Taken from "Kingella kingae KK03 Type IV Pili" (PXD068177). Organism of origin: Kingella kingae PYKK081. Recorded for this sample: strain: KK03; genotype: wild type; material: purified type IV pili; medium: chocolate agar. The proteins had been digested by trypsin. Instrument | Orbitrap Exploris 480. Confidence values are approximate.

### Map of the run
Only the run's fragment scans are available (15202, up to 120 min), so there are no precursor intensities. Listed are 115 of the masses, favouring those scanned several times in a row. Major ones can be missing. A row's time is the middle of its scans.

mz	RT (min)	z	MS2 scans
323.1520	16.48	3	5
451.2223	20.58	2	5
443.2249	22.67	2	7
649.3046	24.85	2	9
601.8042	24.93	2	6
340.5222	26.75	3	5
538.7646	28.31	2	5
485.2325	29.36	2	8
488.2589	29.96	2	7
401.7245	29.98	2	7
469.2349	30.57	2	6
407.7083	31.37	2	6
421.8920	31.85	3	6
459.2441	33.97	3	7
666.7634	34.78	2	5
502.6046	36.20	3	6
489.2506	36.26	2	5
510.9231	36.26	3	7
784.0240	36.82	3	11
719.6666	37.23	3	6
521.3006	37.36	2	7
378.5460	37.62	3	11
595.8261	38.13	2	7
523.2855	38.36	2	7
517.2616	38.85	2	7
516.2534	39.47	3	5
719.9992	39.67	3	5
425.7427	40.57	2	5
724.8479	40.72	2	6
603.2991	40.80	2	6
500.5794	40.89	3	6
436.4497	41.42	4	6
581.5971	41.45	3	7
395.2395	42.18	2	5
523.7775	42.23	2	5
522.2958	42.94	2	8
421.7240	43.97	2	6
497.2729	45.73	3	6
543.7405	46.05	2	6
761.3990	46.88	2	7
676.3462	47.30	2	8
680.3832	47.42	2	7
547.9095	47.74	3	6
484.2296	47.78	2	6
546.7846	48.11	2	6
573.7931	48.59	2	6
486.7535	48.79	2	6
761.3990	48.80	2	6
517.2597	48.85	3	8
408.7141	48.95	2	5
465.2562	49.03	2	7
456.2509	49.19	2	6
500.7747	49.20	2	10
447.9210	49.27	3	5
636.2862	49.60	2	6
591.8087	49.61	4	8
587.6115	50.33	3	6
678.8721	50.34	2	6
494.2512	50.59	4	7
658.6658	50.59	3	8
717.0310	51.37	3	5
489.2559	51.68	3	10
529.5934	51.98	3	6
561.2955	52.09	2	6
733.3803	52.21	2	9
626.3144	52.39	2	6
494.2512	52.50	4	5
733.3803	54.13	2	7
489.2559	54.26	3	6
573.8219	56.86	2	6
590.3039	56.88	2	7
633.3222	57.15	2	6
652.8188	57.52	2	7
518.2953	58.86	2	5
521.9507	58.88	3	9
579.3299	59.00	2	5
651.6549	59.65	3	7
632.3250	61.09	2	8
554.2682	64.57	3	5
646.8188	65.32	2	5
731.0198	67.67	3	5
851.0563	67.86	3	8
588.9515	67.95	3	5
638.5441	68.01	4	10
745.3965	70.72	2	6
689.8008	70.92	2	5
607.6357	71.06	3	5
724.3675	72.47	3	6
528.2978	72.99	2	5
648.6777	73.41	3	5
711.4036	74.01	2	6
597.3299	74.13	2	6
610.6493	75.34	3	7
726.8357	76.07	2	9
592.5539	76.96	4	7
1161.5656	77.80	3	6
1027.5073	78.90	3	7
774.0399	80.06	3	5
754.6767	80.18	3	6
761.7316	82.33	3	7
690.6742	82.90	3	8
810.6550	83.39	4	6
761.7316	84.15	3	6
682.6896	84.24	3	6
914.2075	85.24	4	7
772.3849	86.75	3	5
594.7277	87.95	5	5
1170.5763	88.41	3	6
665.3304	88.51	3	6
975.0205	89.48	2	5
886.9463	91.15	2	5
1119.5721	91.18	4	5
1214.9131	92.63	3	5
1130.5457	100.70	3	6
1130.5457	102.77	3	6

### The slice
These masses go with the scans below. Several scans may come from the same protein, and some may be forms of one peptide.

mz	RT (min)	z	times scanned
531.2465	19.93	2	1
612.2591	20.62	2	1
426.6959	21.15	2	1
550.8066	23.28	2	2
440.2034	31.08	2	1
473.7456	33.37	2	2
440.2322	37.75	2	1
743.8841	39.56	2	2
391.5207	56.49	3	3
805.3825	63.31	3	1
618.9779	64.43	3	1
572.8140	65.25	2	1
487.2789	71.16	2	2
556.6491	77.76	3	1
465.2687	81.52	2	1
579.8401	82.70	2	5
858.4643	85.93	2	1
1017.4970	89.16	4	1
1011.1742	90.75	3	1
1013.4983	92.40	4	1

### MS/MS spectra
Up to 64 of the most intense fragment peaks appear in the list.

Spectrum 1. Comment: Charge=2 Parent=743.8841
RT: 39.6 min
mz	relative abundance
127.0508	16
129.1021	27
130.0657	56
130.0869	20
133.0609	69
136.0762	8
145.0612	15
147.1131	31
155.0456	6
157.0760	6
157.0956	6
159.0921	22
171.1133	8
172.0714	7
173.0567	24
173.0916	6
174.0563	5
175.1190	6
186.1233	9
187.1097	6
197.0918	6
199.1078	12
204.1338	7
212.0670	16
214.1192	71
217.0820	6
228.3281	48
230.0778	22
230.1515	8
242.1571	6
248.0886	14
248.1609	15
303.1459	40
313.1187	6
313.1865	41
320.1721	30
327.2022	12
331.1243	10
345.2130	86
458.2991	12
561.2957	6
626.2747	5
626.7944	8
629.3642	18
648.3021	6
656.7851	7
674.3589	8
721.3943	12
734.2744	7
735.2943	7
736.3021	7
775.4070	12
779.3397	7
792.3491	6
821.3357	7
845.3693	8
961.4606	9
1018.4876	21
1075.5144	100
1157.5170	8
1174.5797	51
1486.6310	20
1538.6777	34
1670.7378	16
Peptide call: VNVVGGGETGQSGAVR
Estimated confidence: high
From: Small ribosomal subunit protein uS9 (rpsI, A0AAX2J209)
Ions assigned: 175.1190 is y1, 674.3589 is y7, 775.4070 is y8, 961.4606 is y10, 1018.4876 is y11, 1075.5144 is y12, 1174.5797 is y13, 214.1192 is b2, 313.1865 is b3, 197.0918 is b2-NH3, 186.1233 is a2, 172.0714 is internal-GGG

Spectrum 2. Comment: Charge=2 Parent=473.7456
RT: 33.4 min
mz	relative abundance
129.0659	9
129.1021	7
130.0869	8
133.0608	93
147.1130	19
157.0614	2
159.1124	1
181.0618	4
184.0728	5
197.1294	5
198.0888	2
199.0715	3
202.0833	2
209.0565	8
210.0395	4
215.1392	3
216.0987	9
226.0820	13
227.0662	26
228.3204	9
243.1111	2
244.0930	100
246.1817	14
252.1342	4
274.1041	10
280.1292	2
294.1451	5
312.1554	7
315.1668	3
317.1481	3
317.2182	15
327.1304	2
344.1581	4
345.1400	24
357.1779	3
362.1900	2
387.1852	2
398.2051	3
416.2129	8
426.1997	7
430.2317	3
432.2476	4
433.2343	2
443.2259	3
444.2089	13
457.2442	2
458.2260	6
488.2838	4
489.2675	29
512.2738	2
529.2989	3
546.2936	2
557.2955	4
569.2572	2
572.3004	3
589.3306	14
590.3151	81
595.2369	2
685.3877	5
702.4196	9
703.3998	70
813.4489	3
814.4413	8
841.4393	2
Peptide call: unassigned
Some peaks fit a peptide that may have been co-isolated: DQITGNAVK, charge 2, m/z 473.25; its peaks: 147.1130 is y1, 244.0930 is b2, 246.1817 is y2, 317.2182 is y3, 357.1779 is b3, 458.2260 is b4, 488.2838 is y5, 589.3306 is y6, 702.4196 is y7

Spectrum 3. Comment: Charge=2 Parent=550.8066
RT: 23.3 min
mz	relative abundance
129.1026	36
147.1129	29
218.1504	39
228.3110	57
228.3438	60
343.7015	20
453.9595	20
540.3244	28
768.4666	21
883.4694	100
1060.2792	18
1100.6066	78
Peptide call: RAAQIVEDAK
Estimated confidence: fairly high
From: ATP synthase subunit b (atpF, A0AAX2J2F7)
Ions assigned: 147.1129 is y1, 218.1504 is y2, 540.3244 is b5, 883.4694 is b8, 129.1026 is y1-H2O, 1100.6066 is p

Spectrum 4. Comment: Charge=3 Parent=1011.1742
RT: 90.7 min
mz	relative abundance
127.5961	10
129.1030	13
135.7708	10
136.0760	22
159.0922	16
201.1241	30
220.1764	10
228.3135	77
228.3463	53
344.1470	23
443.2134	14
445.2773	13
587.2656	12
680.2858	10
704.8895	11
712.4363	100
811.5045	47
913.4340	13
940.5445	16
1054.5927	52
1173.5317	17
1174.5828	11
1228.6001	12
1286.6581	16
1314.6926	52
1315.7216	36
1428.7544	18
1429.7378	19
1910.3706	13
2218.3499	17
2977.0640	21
Peptide call: DIDVFNKPEDLAVM[+15.9949]NPYNEVPVLVER
Estimated confidence: fairly high
From: Stringent starvation protein A (sspA, A0AAX2J0L6)
Ions assigned: 712.4363 is y6, 811.5045 is y7, 940.5445 is y8, 1054.5927 is y9, 1314.6926 is y11, 1428.7544 is y12, 344.1470 is b3, 443.2134 is b4, 1173.5317 is b10, 587.2656 is b10++, 1286.6581 is y22-NH3++, 201.1241 is a2, 136.0760 is imm. Y

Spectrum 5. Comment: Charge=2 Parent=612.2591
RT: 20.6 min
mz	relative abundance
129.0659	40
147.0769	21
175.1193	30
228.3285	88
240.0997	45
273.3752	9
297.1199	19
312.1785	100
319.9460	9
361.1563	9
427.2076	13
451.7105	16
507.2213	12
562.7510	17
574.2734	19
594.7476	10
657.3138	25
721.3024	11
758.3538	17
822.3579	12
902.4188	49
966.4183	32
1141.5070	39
Peptide call: EQGSTM[+15.9949]FDHR
Estimated confidence: high
From: Lipoprotein (NCTC10529_00049, A0AAX2J0Y0)
Ions assigned: 175.1193 is y1, 312.1785 is y2, 427.2076 is y3, 574.2734 is y4, 721.3024 is y5, 361.1563 is y5++, 822.3579 is y6, 966.4183 is y8, 657.3138 is y5-CH4SO, 902.4188 is y8-CH4SO, 240.0997 is b2-H2O, 297.1199 is b3-H2O

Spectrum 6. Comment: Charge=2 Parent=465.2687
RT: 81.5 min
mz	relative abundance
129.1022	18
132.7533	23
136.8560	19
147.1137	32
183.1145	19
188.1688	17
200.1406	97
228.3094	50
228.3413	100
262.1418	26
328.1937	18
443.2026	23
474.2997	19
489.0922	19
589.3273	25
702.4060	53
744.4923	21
Peptide call: NLLDVLDK
Estimated confidence: high
From: Chemotaxis protein CheA (cheA, A0AAX2J3F2)
Ions assigned: 147.1137 is y1, 262.1418 is y2, 474.2997 is y4, 589.3273 is y5, 702.4060 is y6, 129.1022 is y1-H2O, 200.1406 is a2

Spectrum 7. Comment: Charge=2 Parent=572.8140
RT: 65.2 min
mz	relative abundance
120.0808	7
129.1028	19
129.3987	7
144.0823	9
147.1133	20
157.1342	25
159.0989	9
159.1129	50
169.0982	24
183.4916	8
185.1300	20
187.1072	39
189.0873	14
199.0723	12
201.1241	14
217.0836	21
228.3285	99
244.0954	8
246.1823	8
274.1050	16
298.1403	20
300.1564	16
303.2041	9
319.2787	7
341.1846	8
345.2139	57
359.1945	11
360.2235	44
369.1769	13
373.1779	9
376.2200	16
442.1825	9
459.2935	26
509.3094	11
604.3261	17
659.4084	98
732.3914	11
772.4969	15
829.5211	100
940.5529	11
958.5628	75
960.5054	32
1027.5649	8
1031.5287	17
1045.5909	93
Peptide call: IADLQDIATGK
Estimated confidence: high
From: Murein tetrapeptide carboxypeptidase (ldcA, A0AAX2J3G7)
Ions assigned: 147.1133 is y1, 376.2200 is y4, 604.3261 is y6, 732.3914 is y7, 960.5054 is y9, 1031.5287 is y10, 185.1300 is b2, 300.1564 is b3, 129.1028 is y1-H2O, 187.1072 is y2-NH3, 359.1945 is y4-NH3, 157.1342 is a2

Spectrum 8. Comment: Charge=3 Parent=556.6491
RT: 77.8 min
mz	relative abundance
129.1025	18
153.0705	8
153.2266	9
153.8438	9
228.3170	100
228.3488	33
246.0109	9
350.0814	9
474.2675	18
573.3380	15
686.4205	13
Peptide call: KVPLDESVNLVDLAR
Estimated confidence: low
From: ATP-dependent zinc metalloprotease FtsH (ftsH, A0AAX2J5H7), if the peptide is right
Ions assigned: 474.2675 is y4, 573.3380 is y5, 686.4205 is y6

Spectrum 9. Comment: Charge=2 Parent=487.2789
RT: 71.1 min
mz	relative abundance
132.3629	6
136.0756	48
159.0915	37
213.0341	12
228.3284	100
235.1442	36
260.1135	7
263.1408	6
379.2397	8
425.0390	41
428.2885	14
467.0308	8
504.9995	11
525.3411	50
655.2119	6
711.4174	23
Peptide call: YVWPPIAK
Estimated confidence: fairly high
From: ATP synthase subunit b (atpF, A0AAX2J2F7)
Ions assigned: 428.2885 is y4, 525.3411 is y5, 711.4174 is y6, 263.1408 is b2, 235.1442 is a2, 136.0756 is imm. Y, 159.0915 is imm. W

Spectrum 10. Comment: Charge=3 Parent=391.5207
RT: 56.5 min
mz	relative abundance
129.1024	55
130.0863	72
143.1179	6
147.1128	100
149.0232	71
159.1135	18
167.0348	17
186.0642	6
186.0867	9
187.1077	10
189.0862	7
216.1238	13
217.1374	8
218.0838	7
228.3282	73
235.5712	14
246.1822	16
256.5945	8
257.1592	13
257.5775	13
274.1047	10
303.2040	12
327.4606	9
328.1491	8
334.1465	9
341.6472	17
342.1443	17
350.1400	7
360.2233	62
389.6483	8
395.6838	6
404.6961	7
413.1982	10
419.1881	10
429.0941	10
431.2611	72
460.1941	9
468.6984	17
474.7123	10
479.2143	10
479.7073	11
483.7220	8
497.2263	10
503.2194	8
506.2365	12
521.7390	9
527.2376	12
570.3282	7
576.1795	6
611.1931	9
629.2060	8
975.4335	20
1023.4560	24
Peptide call: none found

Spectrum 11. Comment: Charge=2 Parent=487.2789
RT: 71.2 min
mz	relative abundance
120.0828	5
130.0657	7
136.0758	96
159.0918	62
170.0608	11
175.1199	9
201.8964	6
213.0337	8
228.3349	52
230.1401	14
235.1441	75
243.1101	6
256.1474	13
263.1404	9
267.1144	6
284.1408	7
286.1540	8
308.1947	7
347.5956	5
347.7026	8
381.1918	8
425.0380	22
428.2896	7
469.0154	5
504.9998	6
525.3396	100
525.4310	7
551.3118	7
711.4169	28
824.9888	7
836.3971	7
The same precursor as scan 9 and at about the same time. Recurring here: that scan's b2, y4, y5 and y6.
Peptide call: YVWPPIAK
Estimated confidence: fairly high
From: ATP synthase subunit b (atpF, A0AAX2J2F7)
Ions assigned: 428.2896 is y4, 525.3396 is y5, 711.4169 is y6, 263.1404 is b2, 347.7026 is y6-NH3++, 235.1441 is a2, 284.1408 is internal-WP, 286.1540 is internal-VW, 308.1947 is internal-PPI, 381.1918 is internal-WPP, 136.0758 is imm. Y, 159.0918 is imm. W

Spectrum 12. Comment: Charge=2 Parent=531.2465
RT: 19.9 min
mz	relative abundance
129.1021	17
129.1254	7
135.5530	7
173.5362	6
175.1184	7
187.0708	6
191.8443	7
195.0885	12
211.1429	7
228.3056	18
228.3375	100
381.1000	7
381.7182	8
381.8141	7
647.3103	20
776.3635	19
Peptide call: ADVEQETNR
Estimated confidence: fairly high
From: ATP synthase subunit b (atpF, A0AAX2J2F7)
Ions assigned: 175.1184 is y1, 647.3103 is y5, 776.3635 is y6, 187.0708 is b2

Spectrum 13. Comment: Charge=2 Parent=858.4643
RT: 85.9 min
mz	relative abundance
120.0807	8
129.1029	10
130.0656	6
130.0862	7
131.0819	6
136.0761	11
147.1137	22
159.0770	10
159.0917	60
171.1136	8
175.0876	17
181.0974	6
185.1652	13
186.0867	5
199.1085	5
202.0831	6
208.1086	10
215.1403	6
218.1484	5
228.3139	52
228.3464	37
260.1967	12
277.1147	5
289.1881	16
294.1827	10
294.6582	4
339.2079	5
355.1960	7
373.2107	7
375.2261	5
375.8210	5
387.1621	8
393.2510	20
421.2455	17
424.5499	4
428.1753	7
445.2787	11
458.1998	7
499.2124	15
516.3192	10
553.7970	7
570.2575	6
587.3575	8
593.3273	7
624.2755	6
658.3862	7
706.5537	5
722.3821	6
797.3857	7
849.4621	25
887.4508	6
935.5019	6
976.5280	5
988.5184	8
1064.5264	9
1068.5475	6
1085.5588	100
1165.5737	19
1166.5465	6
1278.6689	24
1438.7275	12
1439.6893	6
Peptide call: QPLVLTENVEAFDIK
Estimated confidence: high
From: Small ribosomal subunit protein uS9 (rpsI, A0AAX2J209)
Ions assigned: 147.1137 is y1, 260.1967 is y2, 375.2261 is y3, 593.3273 is y5, 722.3821 is y6, 935.5019 is y8, 1064.5264 is y9, 1165.5737 is y10, 1278.6689 is y11, 339.2079 is b3, 129.1029 is y1-H2O, 130.0862 is y1-NH3, 208.1086 is b2-H2O, 421.2455 is b4-NH3, 976.5280 is b9-H2O, 1438.7275 is b13-H2O, 1439.6893 is b13-NH3, 849.4621 is p-H2O++, 120.0807 is imm. F

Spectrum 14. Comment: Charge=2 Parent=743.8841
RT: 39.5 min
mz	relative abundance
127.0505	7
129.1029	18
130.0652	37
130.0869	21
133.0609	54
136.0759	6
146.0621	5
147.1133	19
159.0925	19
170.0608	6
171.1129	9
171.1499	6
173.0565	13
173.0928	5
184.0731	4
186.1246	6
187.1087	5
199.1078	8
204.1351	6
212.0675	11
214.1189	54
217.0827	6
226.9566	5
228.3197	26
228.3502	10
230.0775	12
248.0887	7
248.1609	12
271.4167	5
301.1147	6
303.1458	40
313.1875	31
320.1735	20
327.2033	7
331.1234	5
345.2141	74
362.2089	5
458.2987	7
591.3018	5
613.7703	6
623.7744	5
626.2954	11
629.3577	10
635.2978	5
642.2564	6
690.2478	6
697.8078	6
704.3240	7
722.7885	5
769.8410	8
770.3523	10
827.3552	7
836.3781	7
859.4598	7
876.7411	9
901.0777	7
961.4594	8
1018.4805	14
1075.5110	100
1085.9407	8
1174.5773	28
Same precursor as scan 1 and at about the same time. Recurring here: scan 1's b2, b3, y10, y11, y12 and y13.
Peptide call: VNVVGGGETGQSGAVR
Estimated confidence: fairly high
From: Small ribosomal subunit protein uS9 (rpsI, A0AAX2J209)
Ions assigned: 961.4594 is y10, 1018.4805 is y11, 1075.5110 is y12, 1174.5773 is y13, 214.1189 is b2, 313.1875 is b3, 186.1246 is a2, 301.1147 is internal-GGGE

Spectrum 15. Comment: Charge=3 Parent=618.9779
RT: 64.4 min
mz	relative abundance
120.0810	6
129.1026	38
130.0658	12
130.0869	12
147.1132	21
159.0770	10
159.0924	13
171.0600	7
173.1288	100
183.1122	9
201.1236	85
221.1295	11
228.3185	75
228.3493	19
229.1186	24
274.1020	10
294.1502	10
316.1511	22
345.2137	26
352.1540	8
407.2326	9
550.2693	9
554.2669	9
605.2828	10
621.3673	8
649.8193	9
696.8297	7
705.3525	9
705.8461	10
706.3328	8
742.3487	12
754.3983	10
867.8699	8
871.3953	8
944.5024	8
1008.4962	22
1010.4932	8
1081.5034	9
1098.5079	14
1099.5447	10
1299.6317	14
Peptide call: SLDIQSLNLEHQENSK
Estimated confidence: high
From: Uncharacterized protein (NCTC10529_01062, A0AAX2J3K2)
Ions assigned: 147.1132 is y1, 605.2828 is y5, 742.3487 is y6, 871.3953 is y7, 1098.5079 is y9, 649.8193 is y11++, 201.1236 is b2, 316.1511 is b3, 129.1026 is y1-H2O, 130.0869 is y1-NH3, 1081.5034 is y9-NH3, 183.1122 is b2-H2O, 173.1288 is a2, 229.1186 is internal-LD

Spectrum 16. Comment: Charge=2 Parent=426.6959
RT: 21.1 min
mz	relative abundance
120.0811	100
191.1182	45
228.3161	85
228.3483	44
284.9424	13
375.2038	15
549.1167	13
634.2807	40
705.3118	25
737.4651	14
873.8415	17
Peptide call: FAGSDAER
Estimated confidence: fairly high
From: Murein tetrapeptide carboxypeptidase (ldcA, A0AAX2J3G7)
Ions assigned: 375.2038 is y3, 634.2807 is y6, 705.3118 is y7, 191.1182 is a2, 120.0811 is imm. F

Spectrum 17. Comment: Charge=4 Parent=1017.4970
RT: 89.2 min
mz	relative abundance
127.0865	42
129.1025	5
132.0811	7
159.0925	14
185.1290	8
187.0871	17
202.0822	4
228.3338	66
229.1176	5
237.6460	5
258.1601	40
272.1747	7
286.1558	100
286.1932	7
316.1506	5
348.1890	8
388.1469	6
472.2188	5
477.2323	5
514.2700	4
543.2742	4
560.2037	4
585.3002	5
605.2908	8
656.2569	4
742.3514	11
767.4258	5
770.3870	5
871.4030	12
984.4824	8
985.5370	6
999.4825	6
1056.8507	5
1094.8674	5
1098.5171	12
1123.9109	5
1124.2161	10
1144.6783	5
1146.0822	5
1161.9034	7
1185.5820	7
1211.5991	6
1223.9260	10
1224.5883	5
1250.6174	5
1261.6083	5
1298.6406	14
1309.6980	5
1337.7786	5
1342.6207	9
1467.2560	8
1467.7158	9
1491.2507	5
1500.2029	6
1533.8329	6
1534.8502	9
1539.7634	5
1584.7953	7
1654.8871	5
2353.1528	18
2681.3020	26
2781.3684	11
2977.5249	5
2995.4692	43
Relative to scan 15, the neutral mass is about 2212.05 Da heavier. The peaks in common include scan 15's y5, y6, y7 and y9.
Peptide call: VWIDANSDGISQVSELHTLM[+15.9949]SLDIQSLNLEHQENSK
Estimated confidence: fairly high
From: Uncharacterized protein (NCTC10529_01062, A0AAX2J3K2)
Ions assigned: 348.1890 is y3, 477.2323 is y4, 605.2908 is y5, 742.3514 is y6, 871.4030 is y7, 984.4824 is y8, 1098.5171 is y9, 1211.5991 is y10, 1298.6406 is y11, 1539.7634 is y13, 770.3870 is y13++, 2353.1528 is y20, 2781.3684 is y24, 999.4825 is y26+++, 286.1558 is b2, 514.2700 is b4, 585.3002 is b5, 129.1025 is y1-H2O, 258.1601 is a2, 202.0822 is internal-NS, 229.1176 is internal-ID, 316.1506 is internal-VSE, 388.1469 is internal-DANS, 159.0925 is imm. W

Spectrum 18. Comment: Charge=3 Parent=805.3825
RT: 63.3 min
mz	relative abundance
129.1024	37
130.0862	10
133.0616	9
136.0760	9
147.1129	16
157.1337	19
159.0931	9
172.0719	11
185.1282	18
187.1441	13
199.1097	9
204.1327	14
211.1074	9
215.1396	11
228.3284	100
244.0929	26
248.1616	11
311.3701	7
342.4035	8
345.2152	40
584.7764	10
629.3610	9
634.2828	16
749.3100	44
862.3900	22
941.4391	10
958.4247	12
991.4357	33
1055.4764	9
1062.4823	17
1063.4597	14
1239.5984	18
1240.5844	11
Peptide call: LANGQNAAHGYAALAELDSNNDGK
Estimated confidence: fairly high
From: Uncharacterized protein (NCTC10529_01062, A0AAX2J3K2)
Ions assigned: 147.1129 is y1, 204.1327 is y2, 634.2828 is y6, 749.3100 is y7, 862.3900 is y8, 991.4357 is y9, 1062.4823 is y10, 185.1282 is b2, 584.7764 is b12++, 1239.5984 is b13, 129.1024 is y1-H2O, 130.0862 is y1-NH3, 157.1337 is a2, 172.0719 is internal-NG, 136.0760 is imm. Y

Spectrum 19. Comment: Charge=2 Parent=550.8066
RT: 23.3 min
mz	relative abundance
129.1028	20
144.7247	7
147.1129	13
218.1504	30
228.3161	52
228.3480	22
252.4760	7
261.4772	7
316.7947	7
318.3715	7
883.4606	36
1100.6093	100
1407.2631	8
Same precursor as scan 3 and at about the same time. Shared peaks include scan 3's b8, y1 and y2.
Peptide call: RAAQIVEDAK
Estimated confidence: low
From: ATP synthase subunit b (atpF, A0AAX2J2F7), if the peptide is right
Ions assigned: 147.1129 is y1, 218.1504 is y2, 883.4606 is b8, 129.1028 is y1-H2O, 1100.6093 is p

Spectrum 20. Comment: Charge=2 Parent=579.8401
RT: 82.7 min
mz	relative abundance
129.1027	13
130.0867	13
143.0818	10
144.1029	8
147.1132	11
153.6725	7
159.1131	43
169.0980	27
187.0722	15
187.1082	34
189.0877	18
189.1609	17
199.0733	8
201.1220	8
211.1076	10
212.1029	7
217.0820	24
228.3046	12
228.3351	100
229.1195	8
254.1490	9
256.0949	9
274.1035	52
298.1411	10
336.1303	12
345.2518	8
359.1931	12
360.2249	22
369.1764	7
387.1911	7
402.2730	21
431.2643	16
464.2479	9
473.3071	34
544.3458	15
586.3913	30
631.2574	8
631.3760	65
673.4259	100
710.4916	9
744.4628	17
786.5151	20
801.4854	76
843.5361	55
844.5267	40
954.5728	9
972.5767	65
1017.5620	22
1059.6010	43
Peptide call: unidentified

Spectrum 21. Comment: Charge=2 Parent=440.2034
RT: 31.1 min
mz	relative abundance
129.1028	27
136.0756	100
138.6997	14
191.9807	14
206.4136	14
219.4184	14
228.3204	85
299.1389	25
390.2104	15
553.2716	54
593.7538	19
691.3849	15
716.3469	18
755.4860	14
Peptide call: YYYGTGR
Estimated confidence: high
From: Small ribosomal subunit protein uS9 (rpsI, A0AAX2J209)
Ions assigned: 390.2104 is y4, 553.2716 is y5, 716.3469 is y6, 299.1389 is a2, 136.0756 is imm. Y

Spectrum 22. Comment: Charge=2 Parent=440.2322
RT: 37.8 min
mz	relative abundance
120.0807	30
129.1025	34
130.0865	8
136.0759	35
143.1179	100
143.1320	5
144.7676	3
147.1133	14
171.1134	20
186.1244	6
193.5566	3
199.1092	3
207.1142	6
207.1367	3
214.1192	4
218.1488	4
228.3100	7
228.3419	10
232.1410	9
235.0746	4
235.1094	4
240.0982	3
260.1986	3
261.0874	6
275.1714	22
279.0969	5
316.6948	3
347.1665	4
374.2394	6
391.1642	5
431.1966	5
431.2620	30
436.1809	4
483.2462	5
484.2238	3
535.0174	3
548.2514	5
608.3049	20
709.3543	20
Peptide call: AYLQEGAK
Estimated confidence: very low
From: Periplasmic chaperone PpiD (ppiD, A0AAX2J682), if the peptide is right
Ions assigned: 147.1133 is y1, 218.1488 is y2, 275.1714 is y3, 235.1094 is b2, 129.1025 is y1-H2O, 130.0865 is y1-NH3, 207.1142 is a2, 136.0759 is imm. Y

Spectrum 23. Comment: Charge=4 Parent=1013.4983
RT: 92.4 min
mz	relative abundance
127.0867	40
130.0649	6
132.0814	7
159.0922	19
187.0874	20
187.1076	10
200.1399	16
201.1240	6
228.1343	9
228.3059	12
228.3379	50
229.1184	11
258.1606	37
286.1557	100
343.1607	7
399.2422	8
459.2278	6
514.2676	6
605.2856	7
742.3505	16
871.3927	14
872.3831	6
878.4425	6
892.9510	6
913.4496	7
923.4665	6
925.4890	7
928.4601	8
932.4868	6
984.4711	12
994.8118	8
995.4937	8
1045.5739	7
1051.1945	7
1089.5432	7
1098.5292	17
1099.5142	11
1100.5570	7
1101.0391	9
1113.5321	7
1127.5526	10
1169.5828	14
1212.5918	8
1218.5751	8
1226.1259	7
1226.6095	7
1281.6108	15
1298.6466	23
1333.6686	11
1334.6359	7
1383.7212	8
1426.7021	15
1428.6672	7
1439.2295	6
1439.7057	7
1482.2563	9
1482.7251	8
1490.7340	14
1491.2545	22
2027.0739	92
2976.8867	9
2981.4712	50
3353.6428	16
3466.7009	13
Compared with scan 17, the neutral mass is about 15.99 Da lighter. Recurring here: scan 17's b2, b4, y5, y6, y7, y8, y9 and y11.
Peptide call: VWIDANSDGISQVSELHTLMSLDIQSLNLEHQENSK
Estimated confidence: fairly high
From: Uncharacterized protein (NCTC10529_01062, A0AAX2J3K2)
Ions assigned: 605.2856 is y5, 742.3505 is y6, 871.3927 is y7, 984.4711 is y8, 1098.5292 is y9, 1298.6466 is y11, 1426.7021 is y12, 1100.5570 is y19++, 1333.6686 is y23++, 1490.7340 is y26++, 3466.7009 is y31, 286.1557 is b2, 399.2422 is b3, 514.2676 is b4, 459.2278 is y4-H2O, 1281.6108 is y11-NH3, 1482.2563 is y26-NH3++, 258.1606 is a2, 159.0922 is imm. W

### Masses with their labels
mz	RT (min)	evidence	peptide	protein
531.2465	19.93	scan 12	ADVEQETNR	atpF
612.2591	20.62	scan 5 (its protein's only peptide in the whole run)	EQGSTM[+15.9949]FDHR	Lipoprotein (A0AAX2J0Y0) (rests on one peptide)
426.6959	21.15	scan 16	FAGSDAER	ldcA
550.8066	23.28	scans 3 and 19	RAAQIVEDAK	atpF
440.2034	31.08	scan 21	YYYGTGR	rpsI
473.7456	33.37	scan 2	no label	-
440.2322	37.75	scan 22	AYLQEGAK (only a guess)	ppiD, if the peptide is right
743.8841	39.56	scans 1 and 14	VNVVGGGETGQSGAVR	rpsI
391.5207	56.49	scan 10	no label	-
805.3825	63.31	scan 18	LANGQNAAHGYAALAELDSNNDGK	Uncharacterized protein (A0AAX2J3K2)
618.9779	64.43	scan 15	SLDIQSLNLEHQENSK	Uncharacterized protein (A0AAX2J3K2)
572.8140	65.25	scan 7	IADLQDIATGK	ldcA
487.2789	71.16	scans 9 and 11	YVWPPIAK	atpF
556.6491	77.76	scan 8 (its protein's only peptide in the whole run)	KVPLDESVNLVDLAR (uncertain)	ftsH, if the peptide is right (rests on one peptide)
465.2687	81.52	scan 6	NLLDVLDK	cheA
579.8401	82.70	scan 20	no label	-
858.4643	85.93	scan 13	QPLVLTENVEAFDIK	rpsI
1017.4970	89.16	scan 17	VWIDANSDGISQVSELHTLM[+15.9949]SLDIQSLNLEHQENSK	Uncharacterized protein (A0AAX2J3K2)
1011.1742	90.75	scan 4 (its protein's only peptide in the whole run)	DIDVFNKPEDLAVM[+15.9949]NPYNEVPVLVER	sspA (rests on one peptide)
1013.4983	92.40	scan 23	VWIDANSDGISQVSELHTLMSLDIQSLNLEHQENSK	Uncharacterized protein (A0AAX2J3K2)

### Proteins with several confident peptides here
- Scans 1, 13, 14 and 21: 3 peptides of Small ribosomal subunit protein uS9 (rpsI, A0AAX2J209). These scans cover residues 5-11 and 50-80 of its 130 residues.
- Scans 3, 9, 11 and 12: 3 peptides of ATP synthase subunit b (atpF, A0AAX2J2F7). These scans cover residues 24-31, 82-91 and 107-115 of its 156 residues. Scan 19 may belong here too.
- Scans 7 and 16: 2 peptides of Murein tetrapeptide carboxypeptidase (ldcA, A0AAX2J3G7). These scans cover residues 102-120 of its 395 residues.
- Scans 15, 17, 18 and 23: 3 peptides of Uncharacterized protein (NCTC10529_01062, A0AAX2J3K2). These scans cover residues 260-283 and 296-331 of its 407 residues.